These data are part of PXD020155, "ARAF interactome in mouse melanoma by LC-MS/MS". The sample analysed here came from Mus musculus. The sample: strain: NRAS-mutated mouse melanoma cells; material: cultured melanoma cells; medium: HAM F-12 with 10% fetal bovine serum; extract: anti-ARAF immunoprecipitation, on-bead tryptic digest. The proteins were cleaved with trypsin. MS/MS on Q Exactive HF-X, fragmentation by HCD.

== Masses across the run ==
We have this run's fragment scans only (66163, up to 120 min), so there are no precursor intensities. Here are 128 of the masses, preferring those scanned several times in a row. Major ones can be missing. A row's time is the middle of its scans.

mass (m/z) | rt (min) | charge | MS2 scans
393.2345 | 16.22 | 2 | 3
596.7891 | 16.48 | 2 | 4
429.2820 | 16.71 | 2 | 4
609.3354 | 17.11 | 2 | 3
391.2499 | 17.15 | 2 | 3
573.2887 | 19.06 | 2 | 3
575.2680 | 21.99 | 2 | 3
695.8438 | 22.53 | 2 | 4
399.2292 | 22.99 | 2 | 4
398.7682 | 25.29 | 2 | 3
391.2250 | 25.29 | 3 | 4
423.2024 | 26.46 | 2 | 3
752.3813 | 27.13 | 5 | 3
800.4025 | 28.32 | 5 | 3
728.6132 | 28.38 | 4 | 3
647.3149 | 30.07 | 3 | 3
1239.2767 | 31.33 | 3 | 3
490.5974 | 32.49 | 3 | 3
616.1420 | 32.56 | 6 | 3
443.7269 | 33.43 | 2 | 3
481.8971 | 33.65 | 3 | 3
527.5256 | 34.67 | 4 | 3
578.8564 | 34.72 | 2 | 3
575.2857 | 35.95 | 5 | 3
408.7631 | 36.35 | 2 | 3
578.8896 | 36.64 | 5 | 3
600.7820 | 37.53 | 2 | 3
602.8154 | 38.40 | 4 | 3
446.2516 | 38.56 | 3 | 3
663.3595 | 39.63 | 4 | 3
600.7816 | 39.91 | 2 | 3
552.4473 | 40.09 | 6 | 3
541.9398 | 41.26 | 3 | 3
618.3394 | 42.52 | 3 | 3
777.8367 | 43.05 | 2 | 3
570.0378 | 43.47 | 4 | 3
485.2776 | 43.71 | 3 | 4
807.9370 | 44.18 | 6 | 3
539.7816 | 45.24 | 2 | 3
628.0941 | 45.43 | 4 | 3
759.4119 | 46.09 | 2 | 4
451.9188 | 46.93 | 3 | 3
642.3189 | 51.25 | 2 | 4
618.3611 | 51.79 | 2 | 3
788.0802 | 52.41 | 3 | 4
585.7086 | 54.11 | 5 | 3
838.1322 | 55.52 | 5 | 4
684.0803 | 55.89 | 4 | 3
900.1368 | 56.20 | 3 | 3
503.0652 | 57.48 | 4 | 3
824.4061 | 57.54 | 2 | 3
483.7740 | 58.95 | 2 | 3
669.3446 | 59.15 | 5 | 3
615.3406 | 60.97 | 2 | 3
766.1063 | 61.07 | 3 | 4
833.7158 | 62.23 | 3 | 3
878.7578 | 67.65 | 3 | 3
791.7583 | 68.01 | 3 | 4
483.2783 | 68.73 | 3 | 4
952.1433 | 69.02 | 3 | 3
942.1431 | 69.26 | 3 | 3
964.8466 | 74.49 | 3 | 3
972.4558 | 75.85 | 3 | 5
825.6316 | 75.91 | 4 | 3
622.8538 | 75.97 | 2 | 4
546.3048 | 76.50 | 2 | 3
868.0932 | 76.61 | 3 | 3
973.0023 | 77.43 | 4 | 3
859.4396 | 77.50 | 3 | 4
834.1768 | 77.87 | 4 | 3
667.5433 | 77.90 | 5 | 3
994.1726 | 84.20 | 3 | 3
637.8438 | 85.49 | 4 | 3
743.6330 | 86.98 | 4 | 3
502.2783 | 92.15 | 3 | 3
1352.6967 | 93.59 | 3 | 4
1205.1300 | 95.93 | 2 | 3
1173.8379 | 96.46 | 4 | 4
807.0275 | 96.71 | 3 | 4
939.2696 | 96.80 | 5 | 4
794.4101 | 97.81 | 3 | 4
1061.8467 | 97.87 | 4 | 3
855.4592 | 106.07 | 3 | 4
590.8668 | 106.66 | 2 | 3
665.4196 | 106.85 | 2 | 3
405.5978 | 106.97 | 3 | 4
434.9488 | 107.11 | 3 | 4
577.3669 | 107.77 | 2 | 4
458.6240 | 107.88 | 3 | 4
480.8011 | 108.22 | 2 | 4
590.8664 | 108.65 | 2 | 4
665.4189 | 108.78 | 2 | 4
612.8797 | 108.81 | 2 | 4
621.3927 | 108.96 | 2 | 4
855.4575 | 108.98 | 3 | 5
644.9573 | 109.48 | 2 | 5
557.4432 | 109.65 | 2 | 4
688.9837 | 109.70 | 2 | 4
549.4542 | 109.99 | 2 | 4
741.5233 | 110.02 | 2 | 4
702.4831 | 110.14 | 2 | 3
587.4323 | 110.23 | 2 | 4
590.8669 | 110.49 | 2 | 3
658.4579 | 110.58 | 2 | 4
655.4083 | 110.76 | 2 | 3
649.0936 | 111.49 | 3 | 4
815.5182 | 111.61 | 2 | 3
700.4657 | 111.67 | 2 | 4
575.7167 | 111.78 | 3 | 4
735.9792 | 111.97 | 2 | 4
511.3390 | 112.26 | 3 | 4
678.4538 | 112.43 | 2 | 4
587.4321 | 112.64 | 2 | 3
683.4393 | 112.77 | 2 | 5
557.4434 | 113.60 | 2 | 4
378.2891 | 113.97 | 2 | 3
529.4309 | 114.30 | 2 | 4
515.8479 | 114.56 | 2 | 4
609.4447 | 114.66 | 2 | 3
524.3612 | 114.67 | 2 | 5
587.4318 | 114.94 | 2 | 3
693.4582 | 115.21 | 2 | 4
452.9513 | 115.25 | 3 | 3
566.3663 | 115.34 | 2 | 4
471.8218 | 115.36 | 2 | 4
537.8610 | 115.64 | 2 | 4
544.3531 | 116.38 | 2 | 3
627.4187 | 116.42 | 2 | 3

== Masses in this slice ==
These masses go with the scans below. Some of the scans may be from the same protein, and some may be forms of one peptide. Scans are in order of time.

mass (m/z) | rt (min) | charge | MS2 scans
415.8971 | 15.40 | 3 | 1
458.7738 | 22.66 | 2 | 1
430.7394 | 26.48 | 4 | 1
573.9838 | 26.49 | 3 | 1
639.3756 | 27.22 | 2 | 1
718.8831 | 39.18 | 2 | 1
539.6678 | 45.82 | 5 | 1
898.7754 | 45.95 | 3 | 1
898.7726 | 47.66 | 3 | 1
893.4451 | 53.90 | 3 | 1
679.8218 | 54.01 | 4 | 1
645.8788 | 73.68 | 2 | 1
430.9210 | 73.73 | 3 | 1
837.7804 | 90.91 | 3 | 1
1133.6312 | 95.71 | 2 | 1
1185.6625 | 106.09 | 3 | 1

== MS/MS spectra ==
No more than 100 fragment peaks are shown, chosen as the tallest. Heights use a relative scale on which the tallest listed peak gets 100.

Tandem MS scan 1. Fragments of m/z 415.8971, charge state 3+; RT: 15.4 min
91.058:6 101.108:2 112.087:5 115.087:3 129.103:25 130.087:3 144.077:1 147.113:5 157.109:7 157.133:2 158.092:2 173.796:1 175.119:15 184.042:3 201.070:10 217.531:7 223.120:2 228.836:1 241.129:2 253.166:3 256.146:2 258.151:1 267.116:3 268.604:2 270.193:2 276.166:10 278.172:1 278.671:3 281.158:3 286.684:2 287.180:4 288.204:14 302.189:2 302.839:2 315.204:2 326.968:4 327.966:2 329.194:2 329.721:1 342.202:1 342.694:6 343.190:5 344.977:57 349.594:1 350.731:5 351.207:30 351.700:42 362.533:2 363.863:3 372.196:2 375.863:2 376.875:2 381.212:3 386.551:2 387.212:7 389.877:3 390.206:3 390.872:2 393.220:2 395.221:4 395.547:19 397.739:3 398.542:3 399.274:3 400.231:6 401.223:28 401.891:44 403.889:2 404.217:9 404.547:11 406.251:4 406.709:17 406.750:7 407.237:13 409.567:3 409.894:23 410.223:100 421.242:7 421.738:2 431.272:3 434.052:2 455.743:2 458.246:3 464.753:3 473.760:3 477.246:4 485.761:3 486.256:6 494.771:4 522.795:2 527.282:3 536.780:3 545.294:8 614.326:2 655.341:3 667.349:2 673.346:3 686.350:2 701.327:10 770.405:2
Peaks accounted for: none made
Matches: unidentified

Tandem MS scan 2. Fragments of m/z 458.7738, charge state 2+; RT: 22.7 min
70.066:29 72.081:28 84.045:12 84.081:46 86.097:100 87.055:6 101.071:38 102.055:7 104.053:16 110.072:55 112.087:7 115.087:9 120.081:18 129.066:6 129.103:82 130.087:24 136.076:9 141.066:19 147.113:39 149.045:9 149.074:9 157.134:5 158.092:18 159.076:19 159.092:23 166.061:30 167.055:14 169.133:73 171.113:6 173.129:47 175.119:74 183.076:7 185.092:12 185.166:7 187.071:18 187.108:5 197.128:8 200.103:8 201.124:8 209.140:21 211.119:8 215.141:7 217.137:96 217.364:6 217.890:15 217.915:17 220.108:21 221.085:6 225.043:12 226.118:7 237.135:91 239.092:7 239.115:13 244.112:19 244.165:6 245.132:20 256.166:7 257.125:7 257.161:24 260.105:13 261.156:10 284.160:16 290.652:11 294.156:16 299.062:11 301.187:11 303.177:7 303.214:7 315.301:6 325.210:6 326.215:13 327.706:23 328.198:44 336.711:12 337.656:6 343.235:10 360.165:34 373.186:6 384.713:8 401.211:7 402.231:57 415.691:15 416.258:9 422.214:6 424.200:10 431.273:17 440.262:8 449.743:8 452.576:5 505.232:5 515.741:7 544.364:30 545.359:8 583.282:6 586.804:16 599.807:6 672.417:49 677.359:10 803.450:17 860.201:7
Peaks accounted for: 84.045 [immonium Q-NH3]; 84.081 [immonium K-NH3]; 86.097 [immonium L/I]; 101.071 [immonium Q]; 104.053 [immonium M]; 112.087 [immonium R-NH3]; 129.103 [y1-H2O]; 130.087 [y1-NH3]; 147.113 [y1]; 217.137 [a2]; 245.132 [b2]; 303.214 [y2]; 328.198 [y5-NH3^2]; 336.711 [y5^2]; 373.186 [b3]; 402.231 [y6^2]; 431.273 [y3]; 544.364 [y4]; 672.417 [y5]; 803.450 [y6]
Matches: {"IMQLQRK": "99%"}

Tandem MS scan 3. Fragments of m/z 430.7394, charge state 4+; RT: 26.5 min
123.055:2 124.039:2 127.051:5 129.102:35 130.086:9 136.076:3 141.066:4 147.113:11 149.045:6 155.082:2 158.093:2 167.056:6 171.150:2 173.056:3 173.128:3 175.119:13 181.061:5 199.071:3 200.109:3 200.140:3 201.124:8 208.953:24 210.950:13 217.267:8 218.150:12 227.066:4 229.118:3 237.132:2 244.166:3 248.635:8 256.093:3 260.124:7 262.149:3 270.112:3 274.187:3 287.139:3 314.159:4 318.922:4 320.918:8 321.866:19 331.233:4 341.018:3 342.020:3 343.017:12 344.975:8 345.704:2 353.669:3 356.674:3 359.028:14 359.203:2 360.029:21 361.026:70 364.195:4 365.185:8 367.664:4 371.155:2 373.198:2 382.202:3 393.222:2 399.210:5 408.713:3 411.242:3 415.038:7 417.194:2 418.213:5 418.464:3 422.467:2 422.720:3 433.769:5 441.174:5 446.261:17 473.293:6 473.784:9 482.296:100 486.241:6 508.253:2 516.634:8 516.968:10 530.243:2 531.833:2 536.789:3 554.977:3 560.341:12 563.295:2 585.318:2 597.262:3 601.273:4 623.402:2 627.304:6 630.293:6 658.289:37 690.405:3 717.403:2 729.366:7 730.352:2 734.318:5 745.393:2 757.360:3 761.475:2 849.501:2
Peaks accounted for: 158.093 [y1-NH3]; 173.056 [b2]; 175.119 [y1]; 274.187 [y2]; 321.866 [y8^3]; 411.242 [y3]; 433.769 [y7^2]; 473.293 [y8-H2O^2]; 473.784 [y8-NH3^2]; 482.296 [y8^2]; 516.634 [y14^3]; 516.968 [y14^3 iso1]; 531.833 [y9^2]; 554.977 [y15^3]; 560.341 [y10^2]; 601.273 [b6]; 623.402 [y5]; 630.293 [a7]; 658.289 [b7]; 690.405 [internal-PSRVIH]; 729.366 [a8]; 757.360 [b8]; 849.501 [y7-NH3]
Matches: {"GDNRSAGVPSRVIHVR": "99%"}

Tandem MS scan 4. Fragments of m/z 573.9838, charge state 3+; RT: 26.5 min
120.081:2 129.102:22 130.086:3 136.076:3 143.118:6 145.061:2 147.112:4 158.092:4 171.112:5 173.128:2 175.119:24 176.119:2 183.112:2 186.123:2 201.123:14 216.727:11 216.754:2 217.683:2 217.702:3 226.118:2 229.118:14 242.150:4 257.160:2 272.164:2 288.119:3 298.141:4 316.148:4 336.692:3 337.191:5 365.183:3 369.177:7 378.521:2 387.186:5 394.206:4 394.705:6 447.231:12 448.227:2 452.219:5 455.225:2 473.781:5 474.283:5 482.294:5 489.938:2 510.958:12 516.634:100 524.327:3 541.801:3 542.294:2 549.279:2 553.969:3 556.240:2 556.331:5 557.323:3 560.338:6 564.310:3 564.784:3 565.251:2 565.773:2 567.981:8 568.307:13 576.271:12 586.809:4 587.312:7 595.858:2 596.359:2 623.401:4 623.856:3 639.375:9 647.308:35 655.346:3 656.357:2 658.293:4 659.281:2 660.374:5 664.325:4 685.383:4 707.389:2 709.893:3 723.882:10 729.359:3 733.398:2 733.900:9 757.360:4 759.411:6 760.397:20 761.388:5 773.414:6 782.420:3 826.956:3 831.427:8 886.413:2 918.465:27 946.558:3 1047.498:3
Same neutral mass as scan 3, in a different charge state and at about the same time. Shared peaks include that scan's b7, b8, y1, y5, y8^2, y10^2 and y14^3.
Peaks accounted for: 145.061 [a2]; 158.092 [y1-NH3]; 175.119 [y1]; 257.160 [y2-NH3]; 473.781 [y8-NH3^2]; 474.283 [y8-NH3^2 iso1]; 482.294 [y8^2]; 516.634 [y14^3]; 524.327 [y4]; 549.279 [b11^2]; 560.338 [y10^2]; 567.981 [parent-H2O^3]; 568.307 [parent-NH3^3]; 595.858 [y11^2]; 596.359 [y11^2 iso1]; 623.401 [y5]; 639.375 [y12^2]; 655.346 [b13^2]; 658.293 [b7]; 723.882 [b14^2]; 729.359 [a8]; 757.360 [b8]; 773.414 [b15^2]; 946.558 [y8-NH3]
Matches: {"GDNRSAGVPSRVIHVR": "99%"}

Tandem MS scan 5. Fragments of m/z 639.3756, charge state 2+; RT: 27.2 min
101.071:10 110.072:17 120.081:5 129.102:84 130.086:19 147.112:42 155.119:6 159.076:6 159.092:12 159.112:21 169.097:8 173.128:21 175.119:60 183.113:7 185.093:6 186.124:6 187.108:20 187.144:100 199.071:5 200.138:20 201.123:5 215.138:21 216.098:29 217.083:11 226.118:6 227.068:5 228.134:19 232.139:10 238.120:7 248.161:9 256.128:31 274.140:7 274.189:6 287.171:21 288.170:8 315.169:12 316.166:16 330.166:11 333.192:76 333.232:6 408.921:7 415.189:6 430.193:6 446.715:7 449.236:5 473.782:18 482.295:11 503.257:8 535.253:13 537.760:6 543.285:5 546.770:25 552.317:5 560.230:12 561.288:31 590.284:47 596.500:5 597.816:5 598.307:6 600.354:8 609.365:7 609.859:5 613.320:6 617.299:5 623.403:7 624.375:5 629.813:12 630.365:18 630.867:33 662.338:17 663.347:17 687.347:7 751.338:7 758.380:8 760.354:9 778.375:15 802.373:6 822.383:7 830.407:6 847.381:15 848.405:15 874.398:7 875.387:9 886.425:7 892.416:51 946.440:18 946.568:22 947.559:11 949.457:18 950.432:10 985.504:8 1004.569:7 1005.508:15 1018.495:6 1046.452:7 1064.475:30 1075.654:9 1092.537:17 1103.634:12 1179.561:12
Compared with scan 3, the neutral mass is about 442.19 Da lighter. The peaks in common include that scan's y1, y2, y5 and y8^2. Moved by the same mass: scan 3's b6 to 159.076 (b2 here), b7 to 216.098 (b3 here), b8 to 315.169 (b4 here).
Peaks accounted for: 110.072 [immonium H]; 159.076 [b2]; 175.119 [y1]; 216.098 [b3]; 274.189 [y2]; 287.171 [a4]; 315.169 [b4]; 473.782 [y8-NH3^2]; 482.295 [y8^2]; 552.317 [b11^2]; 623.403 [y5]; 630.365 [parent-H2O^2]; 630.867 [parent-NH3^2]; 946.568 [y8-NH3]; 1004.569 [b10]; 1103.634 [b11]
Matches: {"SAGVPSRVIHVR": "99%"}
Looks chimeric with: VSSINDKSDWK (2+, m/z 639.82): 147.112 [y1]; 187.108 [b2]; 274.140 [b3]; 333.192 [y2]; 535.253 [y4]; 663.347 [y5]; 778.375 [y6]; 892.416 [y7]; 1005.508 [y8]; 1092.537 [y9]; 1179.561 [y10]

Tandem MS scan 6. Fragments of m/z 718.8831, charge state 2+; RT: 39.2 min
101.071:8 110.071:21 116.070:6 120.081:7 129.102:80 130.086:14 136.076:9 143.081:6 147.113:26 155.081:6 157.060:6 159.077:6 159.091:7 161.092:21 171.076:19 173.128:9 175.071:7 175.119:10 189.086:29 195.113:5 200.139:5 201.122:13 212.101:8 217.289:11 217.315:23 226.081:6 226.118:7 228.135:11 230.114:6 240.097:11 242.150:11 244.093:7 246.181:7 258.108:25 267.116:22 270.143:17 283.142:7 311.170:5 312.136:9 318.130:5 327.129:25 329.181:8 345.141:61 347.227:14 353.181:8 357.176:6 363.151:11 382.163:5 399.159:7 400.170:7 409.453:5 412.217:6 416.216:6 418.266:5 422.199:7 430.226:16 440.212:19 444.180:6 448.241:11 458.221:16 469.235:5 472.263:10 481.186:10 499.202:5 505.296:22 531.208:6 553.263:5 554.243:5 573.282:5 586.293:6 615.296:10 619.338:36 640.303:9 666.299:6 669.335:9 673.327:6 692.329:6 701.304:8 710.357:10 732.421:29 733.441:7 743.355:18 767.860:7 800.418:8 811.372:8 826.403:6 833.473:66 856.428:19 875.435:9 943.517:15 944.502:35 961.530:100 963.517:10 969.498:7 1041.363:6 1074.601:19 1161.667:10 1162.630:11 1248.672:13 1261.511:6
Peaks accounted for: 101.071 [immonium Q]; 129.102 [y1-H2O]; 130.086 [y1-NH3]; 147.113 [y1]; 157.060 [internal-SS-H2O]; 159.077 [internal-SA]; 161.092 [a2]; 171.076 [b2-H2O]; 173.128 [internal-SI-CO]; 175.071 [internal-SS]; 189.086 [b2]; 200.139 [internal-LN-CO]; 201.122 [internal-SI]; 212.101 [internal-QT-H2O]; 228.135 [internal-LN]; 230.114 [internal-QT]; 242.150 [internal-IQ]; 246.181 [y2]; 258.108 [b3-H2O]; 311.170 [internal-SIQ-H2O]; 329.181 [internal-SIQ]; 345.141 [b4-H2O]; 347.227 [y3]; 363.151 [b4]; 416.216 [internal-SSIQ]; 418.266 [y4]; 430.226 [internal-SIQT]; 458.221 [b5-H2O]; 472.263 [y9-H2O^2]; 505.296 [y5]; 586.293 [b6-H2O]; 619.338 [y6]; 710.357 [parent-NH3^2]; 732.421 [y7]; 800.418 [b8-H2O]; 833.473 [y8]; 943.517 [y9-H2O]; 944.502 [y9-NH3]; 961.530 [y9]; 1074.601 [y10]; 1161.667 [y11]; 1248.672 [y12]
Matches: {"TSSSIQTLNSATVK": "99%"}

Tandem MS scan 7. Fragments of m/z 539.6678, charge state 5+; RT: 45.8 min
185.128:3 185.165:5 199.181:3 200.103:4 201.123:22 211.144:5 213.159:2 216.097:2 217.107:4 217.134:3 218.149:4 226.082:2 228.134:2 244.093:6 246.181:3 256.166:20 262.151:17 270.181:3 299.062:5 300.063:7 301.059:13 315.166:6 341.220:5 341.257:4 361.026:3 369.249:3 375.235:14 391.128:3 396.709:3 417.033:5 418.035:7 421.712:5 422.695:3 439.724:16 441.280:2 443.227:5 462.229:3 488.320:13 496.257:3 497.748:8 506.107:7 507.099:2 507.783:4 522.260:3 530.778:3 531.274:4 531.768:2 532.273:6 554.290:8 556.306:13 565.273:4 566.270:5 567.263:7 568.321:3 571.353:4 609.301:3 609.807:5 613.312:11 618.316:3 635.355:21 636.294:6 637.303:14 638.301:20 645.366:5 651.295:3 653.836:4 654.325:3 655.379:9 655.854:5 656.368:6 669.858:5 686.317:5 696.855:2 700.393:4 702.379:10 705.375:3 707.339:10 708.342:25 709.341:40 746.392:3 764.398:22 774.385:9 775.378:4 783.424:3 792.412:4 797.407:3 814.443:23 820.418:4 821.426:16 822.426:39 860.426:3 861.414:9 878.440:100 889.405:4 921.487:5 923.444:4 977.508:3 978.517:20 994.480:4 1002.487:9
Peaks accounted for: 396.709 [y7^2]; 443.227 [b4]; 462.229 [y8^2]; 497.748 [y9^2]; 554.290 [y10^2]; 556.306 [b5]; 565.273 [y16^3]; 568.321 [y5]; 609.807 [y11-NH3^2]; 618.316 [y11^2]; 653.836 [y12^2]; 655.379 [b6]; 686.317 [b13-NH3^2]; 705.375 [y6]; 709.341 [y13-NH3^2]; 774.385 [y7-H2O]; 775.378 [y7-NH3]; 783.424 [b7]; 792.412 [y7]; 923.444 [y8]; 994.480 [y9]
Matches: {"KENALVQM[Oxidation]ADGSQAQLAMSHLNGHK": "99%"}
Looks chimeric with: SINEM[Oxidation]LLSR (2+, m/z 539.78): 201.123 [b2]; 262.151 [y2]; 315.166 [b3]; 375.235 [y3]; 488.320 [y4]; 635.355 [y5]; 764.398 [y6]; 878.440 [y7]

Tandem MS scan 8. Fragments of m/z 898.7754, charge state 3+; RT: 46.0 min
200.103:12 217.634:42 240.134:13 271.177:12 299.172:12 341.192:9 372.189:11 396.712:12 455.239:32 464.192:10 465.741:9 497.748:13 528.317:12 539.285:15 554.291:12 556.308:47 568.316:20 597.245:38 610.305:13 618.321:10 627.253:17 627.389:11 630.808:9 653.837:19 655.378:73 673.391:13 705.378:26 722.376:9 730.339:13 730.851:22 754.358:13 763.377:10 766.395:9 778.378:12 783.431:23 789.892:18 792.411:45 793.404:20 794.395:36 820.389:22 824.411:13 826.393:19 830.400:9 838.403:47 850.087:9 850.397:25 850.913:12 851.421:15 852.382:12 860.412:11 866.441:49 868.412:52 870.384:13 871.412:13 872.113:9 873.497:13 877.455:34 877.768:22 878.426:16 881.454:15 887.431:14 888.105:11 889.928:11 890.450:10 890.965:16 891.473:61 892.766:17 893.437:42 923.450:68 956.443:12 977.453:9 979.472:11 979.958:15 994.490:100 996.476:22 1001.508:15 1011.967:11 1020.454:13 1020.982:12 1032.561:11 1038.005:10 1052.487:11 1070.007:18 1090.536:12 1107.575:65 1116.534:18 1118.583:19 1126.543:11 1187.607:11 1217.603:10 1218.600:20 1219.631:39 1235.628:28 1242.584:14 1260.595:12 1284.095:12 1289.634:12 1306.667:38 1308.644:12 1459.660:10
Same neutral mass as scan 7, in a different charge state and at about the same time. The peaks in common include scan 7's y7, y7^2, y8, y9, y9^2, y10^2, y11^2 and y12^2.
Peaks accounted for: 200.103 [internal-QA]; 240.134 [b2-H2O]; 299.172 [internal-NAL]; 341.192 [y3]; 372.189 [b3]; 396.712 [y7^2]; 455.239 [y4]; 465.741 [b8^2]; 497.748 [y9^2]; 528.317 [a5]; 539.285 [b5-NH3]; 554.291 [y10^2]; 556.308 [b5]; 568.316 [y5]; 618.321 [y11^2]; 653.837 [y12^2]; 655.378 [b6]; 705.378 [y6]; 730.339 [b14^2]; 783.431 [b7]; 789.892 [y15^2]; 792.411 [y7]; 838.403 [y16-H2O^2]; 850.913 [b16^2]; 851.421 [b16^2 iso1]; 892.766 [parent-H2O^3]; 923.450 [y8]; 956.443 [y18^2]; 977.453 [y9-NH3]; 994.490 [y9]; 1001.508 [b9]; 1011.967 [y19-NH3^2]; 1038.005 [y20-CH4SO^2]; 1070.007 [y20^2]; 1090.536 [y10-NH3]; 1107.575 [y10]; 1116.534 [b10]; 1126.543 [y21^2]; 1217.603 [y11-H2O]; 1218.600 [y11-NH3]; 1235.628 [y11]; 1242.584 [b12-H2O]; 1260.595 [b12]; 1289.634 [y12-NH3]; 1306.667 [y12]
Matches: {"KENALVQM[Oxidation]ADGSQAQLAMSHLNGHK": "99%"}

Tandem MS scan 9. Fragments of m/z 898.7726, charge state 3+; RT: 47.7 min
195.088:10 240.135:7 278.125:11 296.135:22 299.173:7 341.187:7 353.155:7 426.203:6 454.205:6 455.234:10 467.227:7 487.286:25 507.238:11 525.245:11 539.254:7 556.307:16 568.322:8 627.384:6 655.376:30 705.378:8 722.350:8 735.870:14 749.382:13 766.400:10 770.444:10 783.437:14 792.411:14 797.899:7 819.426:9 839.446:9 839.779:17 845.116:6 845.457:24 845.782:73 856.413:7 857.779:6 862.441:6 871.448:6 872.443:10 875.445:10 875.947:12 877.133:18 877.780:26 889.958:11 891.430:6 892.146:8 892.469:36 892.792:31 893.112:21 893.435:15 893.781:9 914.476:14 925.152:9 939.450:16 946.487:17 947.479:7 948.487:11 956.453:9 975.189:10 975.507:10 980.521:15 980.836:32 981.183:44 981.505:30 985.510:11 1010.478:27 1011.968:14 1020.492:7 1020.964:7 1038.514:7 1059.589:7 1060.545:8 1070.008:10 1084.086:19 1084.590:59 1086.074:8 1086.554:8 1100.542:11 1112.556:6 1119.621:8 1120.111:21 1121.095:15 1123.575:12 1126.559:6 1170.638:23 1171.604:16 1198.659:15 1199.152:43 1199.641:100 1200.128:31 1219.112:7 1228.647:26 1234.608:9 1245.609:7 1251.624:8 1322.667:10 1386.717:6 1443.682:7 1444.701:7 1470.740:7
The same neutral mass as scan 7, in a different charge state, but 2 min later. A modification may sit on another residue here, which would move the fragments between the two sites. Shared peaks include scan 7's b5, b6, b7, y5, y6 and y7.
Peaks accounted for: 240.135 [b2-H2O]; 299.173 [internal-NAL]; 341.187 [y3]; 426.203 [b4-NH3]; 455.234 [y4]; 556.307 [b5]; 568.322 [y5]; 627.384 [a6]; 655.376 [b6]; 705.378 [y6]; 722.350 [b14^2]; 766.400 [b7-NH3]; 783.437 [b7]; 792.411 [y7]; 797.899 [y15^2]; 875.445 [y8-CH4SO]; 893.112 [parent-NH3^3]; 914.476 [b8]; 939.450 [y8]; 946.487 [y9-CH4SO]; 956.453 [y18^2]; 985.510 [b9]; 1010.478 [y9]; 1011.968 [y19-NH3^2]; 1020.492 [y19^2]; 1070.008 [y20^2]; 1100.542 [b10]; 1123.575 [y10]; 1126.559 [y21^2]; 1219.112 [y23^2]; 1234.608 [y11-NH3]; 1251.624 [y11]; 1322.667 [y12]; 1386.717 [y13-CH4SO]; 1443.682 [b14]
Matches: {"KENALVQMADGSQAQLAM[Oxidation]SHLNGHK": "99%"}
Looks chimeric with: SAHGTAPVNIAGSRTPAGLAPTNLSSSR (3+, m/z 897.47): 296.135 [b3]; 353.155 [b4]; 454.205 [b5]; 525.245 [b6]; 948.487 [b10]

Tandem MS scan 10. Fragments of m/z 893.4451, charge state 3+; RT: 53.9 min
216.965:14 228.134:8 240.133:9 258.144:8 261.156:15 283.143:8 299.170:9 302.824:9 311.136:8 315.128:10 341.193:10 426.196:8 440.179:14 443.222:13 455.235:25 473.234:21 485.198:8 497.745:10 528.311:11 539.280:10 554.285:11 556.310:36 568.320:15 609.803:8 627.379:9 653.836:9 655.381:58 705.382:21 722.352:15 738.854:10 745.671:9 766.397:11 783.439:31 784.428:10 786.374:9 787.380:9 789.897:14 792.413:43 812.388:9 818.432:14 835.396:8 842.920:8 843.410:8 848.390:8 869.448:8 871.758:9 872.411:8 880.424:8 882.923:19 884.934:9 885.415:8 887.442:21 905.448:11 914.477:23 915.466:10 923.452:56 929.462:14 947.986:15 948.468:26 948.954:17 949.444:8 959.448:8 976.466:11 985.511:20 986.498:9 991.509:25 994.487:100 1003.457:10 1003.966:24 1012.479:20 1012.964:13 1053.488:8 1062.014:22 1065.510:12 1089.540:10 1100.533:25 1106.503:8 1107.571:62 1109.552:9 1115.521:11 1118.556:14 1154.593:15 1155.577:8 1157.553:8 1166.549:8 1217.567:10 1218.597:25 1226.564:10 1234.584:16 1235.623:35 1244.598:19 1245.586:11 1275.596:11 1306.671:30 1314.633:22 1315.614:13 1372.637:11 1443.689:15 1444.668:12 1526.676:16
Relative to scan 9, this peptide measures about 15.98 Da lighter. Recurring here: scan 9's b10, b14, b14^2, y3, y4, y5, y6 and y7. Moved by the same mass: scan 9's y8 to 923.452, y9 to 994.487, y10 to 1107.571, y11 to 1235.623, y12 to 1306.671.
Peaks accounted for: 228.134 [internal-VQ]; 240.133 [b2-H2O]; 258.144 [b2]; 299.170 [internal-NAL]; 315.128 [internal-ENA]; 341.193 [y3]; 426.196 [b4-NH3]; 443.222 [b4]; 455.235 [y4]; 497.745 [y9^2]; 528.311 [a5]; 539.280 [b5-NH3]; 554.285 [y10^2]; 556.310 [b5]; 568.320 [y5]; 609.803 [y11-NH3^2]; 627.379 [a6]; 653.836 [y12^2]; 655.381 [b6]; 705.382 [y6]; 722.352 [b14^2]; 766.397 [b7-NH3]; 783.439 [b7]; 786.374 [b15^2]; 789.897 [y15^2]; 792.413 [y7]; 842.920 [b16^2]; 869.448 [b17-H2O^2]; 882.923 [y17^2]; 887.442 [parent-H2O^3]; 905.448 [y8-H2O]; 914.477 [b8]; 923.452 [y8]; 976.466 [y9-H2O]; 985.511 [b9]; 994.487 [y9]; 1003.457 [y19-H2O^2]; 1003.966 [y19-NH3^2]; 1012.479 [y19^2]; 1053.488 [y20-NH3^2]; 1062.014 [y20^2]; 1100.533 [b10]; 1107.571 [y10]; 1109.552 [y21-H2O^2]; 1118.556 [y21^2]; 1157.553 [b11]; 1218.597 [y11-NH3]; 1226.564 [b12-H2O]; 1235.623 [y11]; 1244.598 [b12]; 1275.596 [y24^2]; 1306.671 [y12]; 1372.637 [b13]; 1443.689 [b14]
Matches: {"KENALVQMADGSQAQLAMSHLNGHK": "99%"}

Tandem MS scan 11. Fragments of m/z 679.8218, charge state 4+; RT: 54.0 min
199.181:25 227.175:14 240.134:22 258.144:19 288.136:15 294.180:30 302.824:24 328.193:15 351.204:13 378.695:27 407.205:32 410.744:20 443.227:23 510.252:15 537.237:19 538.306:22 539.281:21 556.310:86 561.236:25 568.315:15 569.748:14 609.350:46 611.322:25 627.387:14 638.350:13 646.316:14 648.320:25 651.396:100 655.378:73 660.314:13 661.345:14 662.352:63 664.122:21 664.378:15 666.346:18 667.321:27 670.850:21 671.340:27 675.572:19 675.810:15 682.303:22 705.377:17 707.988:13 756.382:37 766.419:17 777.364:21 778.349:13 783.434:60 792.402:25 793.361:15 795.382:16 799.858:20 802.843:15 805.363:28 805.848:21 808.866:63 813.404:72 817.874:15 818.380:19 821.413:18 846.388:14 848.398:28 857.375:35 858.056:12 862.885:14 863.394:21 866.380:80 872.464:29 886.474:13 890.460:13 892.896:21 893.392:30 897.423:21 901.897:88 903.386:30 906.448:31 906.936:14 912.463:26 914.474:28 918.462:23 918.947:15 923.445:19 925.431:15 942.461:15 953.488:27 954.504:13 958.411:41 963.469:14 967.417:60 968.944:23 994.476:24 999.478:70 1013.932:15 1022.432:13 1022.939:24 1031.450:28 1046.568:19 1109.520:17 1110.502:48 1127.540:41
Relative to scan 10, the neutral mass is about 37.94 Da heavier. The peaks in common include that scan's b6, b7, b8, y5, y6, y7, y8 and y9. Shifted by that mass, divided by the ion's charge: that scan's b15^2 to 805.363, y17^2 to 901.897, y19^2 to 1031.450.
Peaks accounted for: 240.134 [b2-H2O]; 258.144 [b2]; 328.193 [b6^2]; 443.227 [b4]; 538.306 [b5-H2O]; 539.281 [b5-NH3]; 556.310 [b5]; 561.236 [b10-NH3^2]; 568.315 [y5]; 569.748 [b10^2]; 638.350 [b6-NH3]; 655.378 [b6]; 675.572 [parent-NH3^4]; 705.377 [y6]; 766.419 [b7-NH3]; 783.434 [b7]; 792.402 [y7]; 805.363 [b15^2]; 857.375 [b24^3]; 863.394 [y24^3]; 866.380 [y16^2]; 886.474 [a8]; 892.896 [y17-H2O^2]; 893.392 [y17-NH3^2]; 897.423 [b17^2]; 901.897 [y17^2]; 914.474 [b8]; 923.445 [y8]; 958.411 [y18-H2O^2]; 967.417 [y18^2]; 994.476 [y9]; 1022.432 [y19-H2O^2]; 1022.939 [y19-NH3^2]; 1031.450 [y19^2]
Matches: {"KENALVQMADGSQAQLAMSHLNGHK plus a calcium ion in place of two protons (+37.947 Da), site not determined": "90%"}

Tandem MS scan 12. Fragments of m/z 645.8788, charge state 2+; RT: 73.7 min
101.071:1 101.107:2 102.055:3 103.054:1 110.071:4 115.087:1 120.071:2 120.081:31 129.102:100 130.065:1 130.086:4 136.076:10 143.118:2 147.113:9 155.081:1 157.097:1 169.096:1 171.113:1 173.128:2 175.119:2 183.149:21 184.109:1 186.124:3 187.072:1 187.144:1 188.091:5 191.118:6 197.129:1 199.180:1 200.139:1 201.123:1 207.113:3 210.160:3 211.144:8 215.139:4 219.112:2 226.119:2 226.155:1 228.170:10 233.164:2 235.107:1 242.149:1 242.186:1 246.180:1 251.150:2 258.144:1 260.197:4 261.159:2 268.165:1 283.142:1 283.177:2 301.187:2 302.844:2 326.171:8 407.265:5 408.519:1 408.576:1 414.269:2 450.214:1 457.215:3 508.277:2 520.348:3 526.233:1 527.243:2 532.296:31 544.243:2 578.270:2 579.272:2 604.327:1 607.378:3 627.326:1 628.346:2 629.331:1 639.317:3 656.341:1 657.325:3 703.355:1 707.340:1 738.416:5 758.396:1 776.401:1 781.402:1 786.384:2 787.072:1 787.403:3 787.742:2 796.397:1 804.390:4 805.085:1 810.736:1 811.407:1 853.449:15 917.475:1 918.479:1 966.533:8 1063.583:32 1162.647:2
Peaks accounted for: 101.107 [a1]; 120.081 [immonium F]; 129.102 [y1-H2O]; 130.086 [y1-NH3]; 147.113 [y1]; 210.160 [b2-H2O]; 211.144 [b2-NH3]; 228.170 [b2]; 242.186 [y2-H2O]; 260.197 [y2]; 268.165 [b5-H2O^2]; 326.171 [internal-PLD]; 407.265 [y3]; 457.215 [internal-PLDM]; 520.348 [y4]; 532.296 [y9^2]; 544.243 [internal-PLDMS]; 607.378 [y5]; 657.325 [internal-PLDMSL]; 738.416 [y6]; 853.449 [y7]; 966.533 [y8]; 1063.583 [y9]; 1162.647 [y10]
Matches: {"KVPLDMSLFLK": "99%"}

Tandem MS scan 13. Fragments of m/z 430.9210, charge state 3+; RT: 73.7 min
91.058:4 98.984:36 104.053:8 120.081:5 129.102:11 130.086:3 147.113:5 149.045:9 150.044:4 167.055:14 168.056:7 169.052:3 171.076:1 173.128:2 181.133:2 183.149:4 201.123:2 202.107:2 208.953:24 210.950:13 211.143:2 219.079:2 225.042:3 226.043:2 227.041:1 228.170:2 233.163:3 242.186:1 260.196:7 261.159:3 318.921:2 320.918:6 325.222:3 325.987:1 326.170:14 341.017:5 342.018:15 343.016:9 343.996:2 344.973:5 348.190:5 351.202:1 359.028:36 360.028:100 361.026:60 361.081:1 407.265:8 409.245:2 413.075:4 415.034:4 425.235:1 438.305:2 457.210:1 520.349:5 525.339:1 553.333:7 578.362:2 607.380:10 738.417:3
The same neutral mass as scan 12, at another charge and at about the same time. Recurring here: scan 12's b2, y1, y2, y3, y4, y5 and y6.
Peaks accounted for: 104.053 [immonium M]; 120.081 [immonium F]; 129.102 [y1-H2O]; 130.086 [y1-NH3]; 147.113 [y1]; 211.143 [b2-NH3]; 228.170 [b2]; 242.186 [y2-H2O]; 260.196 [y2]; 325.222 [b3]; 407.265 [y3]; 438.305 [b4]; 520.349 [y4]; 525.339 [a5]; 553.333 [b5]; 607.380 [y5]; 738.417 [y6]
Matches: {"KVPLDMSLFLK": "90%"}

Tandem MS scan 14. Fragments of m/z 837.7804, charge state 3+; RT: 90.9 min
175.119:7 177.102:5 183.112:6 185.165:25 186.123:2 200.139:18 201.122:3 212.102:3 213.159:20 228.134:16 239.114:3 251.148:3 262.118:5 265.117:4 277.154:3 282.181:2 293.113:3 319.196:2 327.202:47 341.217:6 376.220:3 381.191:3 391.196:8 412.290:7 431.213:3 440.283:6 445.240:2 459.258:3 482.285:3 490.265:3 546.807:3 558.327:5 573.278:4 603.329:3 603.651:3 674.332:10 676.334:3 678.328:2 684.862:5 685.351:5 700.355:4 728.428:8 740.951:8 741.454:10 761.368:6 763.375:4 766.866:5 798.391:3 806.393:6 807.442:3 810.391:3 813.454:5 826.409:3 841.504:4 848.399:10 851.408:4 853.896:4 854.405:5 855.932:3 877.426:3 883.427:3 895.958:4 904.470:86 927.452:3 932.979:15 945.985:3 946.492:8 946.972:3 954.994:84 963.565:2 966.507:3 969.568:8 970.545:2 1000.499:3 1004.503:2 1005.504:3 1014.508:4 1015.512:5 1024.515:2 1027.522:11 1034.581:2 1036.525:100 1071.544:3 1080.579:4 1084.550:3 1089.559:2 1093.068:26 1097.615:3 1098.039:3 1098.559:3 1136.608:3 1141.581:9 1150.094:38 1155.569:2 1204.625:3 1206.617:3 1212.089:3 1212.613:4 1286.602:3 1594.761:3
Peaks accounted for: 175.119 [y1]; 185.165 [a2]; 200.139 [internal-LN-CO]; 213.159 [b2]; 228.134 [internal-LN]; 265.117 [internal-YT]; 277.154 [internal-LY]; 327.202 [b3]; 341.217 [internal-LNL]; 391.196 [internal-NLY]; 412.290 [a4]; 440.283 [b4]; 482.285 [y8^2]; 546.807 [y9^2]; 684.862 [y11^2]; 855.932 [y14^2]; 895.958 [y15-NH3^2]; 904.470 [y15^2]; 945.985 [b16^2]; 946.492 [y16-NH3^2]; 954.994 [y16^2]; 963.565 [y8]; 1027.522 [y17-H2O^2]; 1036.525 [y17^2]; 1084.550 [y18-NH3^2]; 1093.068 [y18^2]; 1141.581 [y19-NH3^2]; 1150.094 [y19^2]; 1204.625 [y10-NH3]; 1206.617 [y20^2]; 1594.761 [y13-NH3]
Matches: {"VLNLYTPVNEFEERVSVSFIR": "99%"}

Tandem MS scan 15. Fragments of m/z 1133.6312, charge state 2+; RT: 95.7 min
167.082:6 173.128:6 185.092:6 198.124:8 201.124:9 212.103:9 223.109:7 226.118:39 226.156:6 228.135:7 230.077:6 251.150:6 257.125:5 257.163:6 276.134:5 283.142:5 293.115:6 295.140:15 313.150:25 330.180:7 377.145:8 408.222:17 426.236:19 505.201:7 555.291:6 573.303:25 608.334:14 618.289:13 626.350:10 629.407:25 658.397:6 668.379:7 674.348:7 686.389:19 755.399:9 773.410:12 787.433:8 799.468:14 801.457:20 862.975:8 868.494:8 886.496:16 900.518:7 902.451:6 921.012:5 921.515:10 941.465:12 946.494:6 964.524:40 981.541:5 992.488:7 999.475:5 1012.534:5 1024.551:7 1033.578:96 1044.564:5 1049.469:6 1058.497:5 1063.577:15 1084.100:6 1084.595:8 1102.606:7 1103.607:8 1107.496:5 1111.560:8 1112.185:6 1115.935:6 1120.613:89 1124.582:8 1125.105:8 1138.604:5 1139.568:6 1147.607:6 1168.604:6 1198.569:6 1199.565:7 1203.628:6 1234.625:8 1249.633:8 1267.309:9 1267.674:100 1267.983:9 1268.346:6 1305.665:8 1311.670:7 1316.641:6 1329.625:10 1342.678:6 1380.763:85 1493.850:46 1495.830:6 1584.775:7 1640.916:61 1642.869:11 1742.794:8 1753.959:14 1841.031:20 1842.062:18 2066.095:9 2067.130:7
Peaks accounted for: 173.128 [a2]; 198.124 [internal-PQ-CO]; 201.124 [b2]; 226.118 [internal-PQ]; 228.135 [internal-VQ]; 295.140 [internal-PQS-H2O]; 313.150 [internal-PQS]; 408.222 [b4-H2O]; 426.236 [b4]; 573.303 [internal-PQSLF]; 608.334 [b6-H2O]; 626.350 [b6]; 629.407 [y5]; 686.389 [internal-PQSLFI]; 755.399 [b7-H2O]; 773.410 [b7]; 801.457 [y7]; 868.494 [b8-H2O]; 886.496 [b8]; 921.012 [y16^2]; 921.515 [y16^2 iso1]; 964.524 [y8]; 1033.578 [y18^2]; 1063.577 [y9]; 1084.100 [y19^2]; 1084.595 [y19^2 iso1]; 1102.606 [y10-H2O]; 1103.607 [y10-H2O iso1]; 1120.613 [y10]; 1125.105 [parent-NH3^2]; 1267.674 [y11]; 1380.763 [y12]; 1493.850 [y13]; 1640.916 [y14]; 1841.031 [y16]
Matches: {"VTPQSLFILFGVYGDVQRVK": "99%"}

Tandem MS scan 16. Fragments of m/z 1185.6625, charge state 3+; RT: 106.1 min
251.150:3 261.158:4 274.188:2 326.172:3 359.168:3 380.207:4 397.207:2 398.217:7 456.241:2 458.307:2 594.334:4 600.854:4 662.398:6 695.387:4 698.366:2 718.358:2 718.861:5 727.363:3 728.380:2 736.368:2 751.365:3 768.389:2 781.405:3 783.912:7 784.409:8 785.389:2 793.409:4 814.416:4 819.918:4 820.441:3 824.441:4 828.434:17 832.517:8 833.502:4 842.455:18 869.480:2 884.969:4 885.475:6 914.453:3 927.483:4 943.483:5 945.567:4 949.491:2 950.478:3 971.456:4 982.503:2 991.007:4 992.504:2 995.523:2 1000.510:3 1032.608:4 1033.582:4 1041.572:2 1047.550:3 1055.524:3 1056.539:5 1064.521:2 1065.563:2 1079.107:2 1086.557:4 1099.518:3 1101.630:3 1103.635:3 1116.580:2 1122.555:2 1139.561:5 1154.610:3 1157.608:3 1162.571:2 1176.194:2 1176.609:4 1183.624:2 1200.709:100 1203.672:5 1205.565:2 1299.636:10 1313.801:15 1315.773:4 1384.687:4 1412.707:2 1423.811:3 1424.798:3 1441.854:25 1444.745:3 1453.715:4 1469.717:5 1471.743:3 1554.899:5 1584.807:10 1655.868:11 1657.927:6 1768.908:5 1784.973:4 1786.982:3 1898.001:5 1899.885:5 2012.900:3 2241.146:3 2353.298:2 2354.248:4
Peaks accounted for: 251.150 [b2]; 261.158 [internal-IF]; 274.188 [y2]; 380.207 [b3-H2O]; 398.217 [b3]; 458.307 [y4]; 594.334 [b5]; 600.854 [y12^2]; 662.398 [y6]; 695.387 [b6]; 727.363 [b13-H2O^2]; 736.368 [b13^2]; 783.912 [b14-H2O^2]; 784.409 [b14-NH3^2]; 819.918 [b15-NH3^2]; 824.441 [b7-H2O]; 828.434 [b15^2]; 832.517 [y8]; 842.455 [b7]; 884.969 [b16^2]; 885.475 [b16^2 iso1]; 949.491 [b17^2]; 991.007 [b18-H2O^2]; 1032.608 [y10]; 1047.550 [b19-H2O^2]; 1086.557 [b9]; 1200.709 [y12]; 1313.801 [y13]; 1384.687 [b12]; 1424.798 [y14-NH3]; 1441.854 [y14]; 1453.715 [b13-H2O]; 1471.743 [b13]; 1584.807 [b14]; 1655.868 [b15]; 1768.908 [b16]; 1898.001 [b17]; 2353.298 [b21]
Matches: {"HIFPVTFPFNPSSLALETIQIPASLGLGFIARV isolated at M+2": "98%"}

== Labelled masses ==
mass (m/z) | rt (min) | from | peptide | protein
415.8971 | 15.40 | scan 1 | unassigned | -
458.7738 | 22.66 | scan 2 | IMQLQRK | Myo5a
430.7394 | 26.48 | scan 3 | GDNRSAGVPSRVIHVR | Ptbp1
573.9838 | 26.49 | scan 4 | GDNRSAGVPSRVIHVR | Ptbp1
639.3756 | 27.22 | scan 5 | SAGVPSRVIHVR | Ptbp1
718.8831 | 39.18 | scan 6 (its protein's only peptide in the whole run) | TSSSIQTLNSATVK | Ifi203 (rests on one peptide)
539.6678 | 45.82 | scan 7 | KENALVQM[Oxidation]ADGSQAQLAMSHLNGHK | Ptbp1
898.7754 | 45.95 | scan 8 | KENALVQM[Oxidation]ADGSQAQLAMSHLNGHK | Ptbp1
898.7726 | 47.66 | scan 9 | KENALVQMADGSQAQLAM[Oxidation]SHLNGHK | Ptbp1
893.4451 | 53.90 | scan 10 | KENALVQMADGSQAQLAMSHLNGHK | Ptbp1
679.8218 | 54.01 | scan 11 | KENALVQMADGSQAQLAMSHLNGHK with a calcium ion in place of two protons (+37.947 Da); the site is not settled | Ptbp1
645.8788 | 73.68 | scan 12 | KVPLDMSLFLK | Myo5a
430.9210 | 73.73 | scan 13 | KVPLDMSLFLK | Myo5a
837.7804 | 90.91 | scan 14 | VLNLYTPVNEFEERVSVSFIR | Myo5a
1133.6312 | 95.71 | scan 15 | VTPQSLFILFGVYGDVQRVK | Ptbp1
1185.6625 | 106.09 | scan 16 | HIFPVTFPFNPSSLALETIQIPASLGLGFIARV isolated at M+2 | Myo5a

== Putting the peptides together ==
- Scans 2, 12, 13, 14 and 16: 4 peptides of Unconventional myosin-Va (Myo5a, Q99104). These scans cover residues 929-935, 1147-1157, 1780-1800 and 1821-1853 of its 1853 residues.
- Scans 3, 4, 5, 7, 8, 9, 10, 11 and 15: 4 peptides of Polypyrimidine tract-binding protein 1 (Ptbp1, P17225). These scans cover residues 48-63, 373-392 and 398-422 of its 555 residues.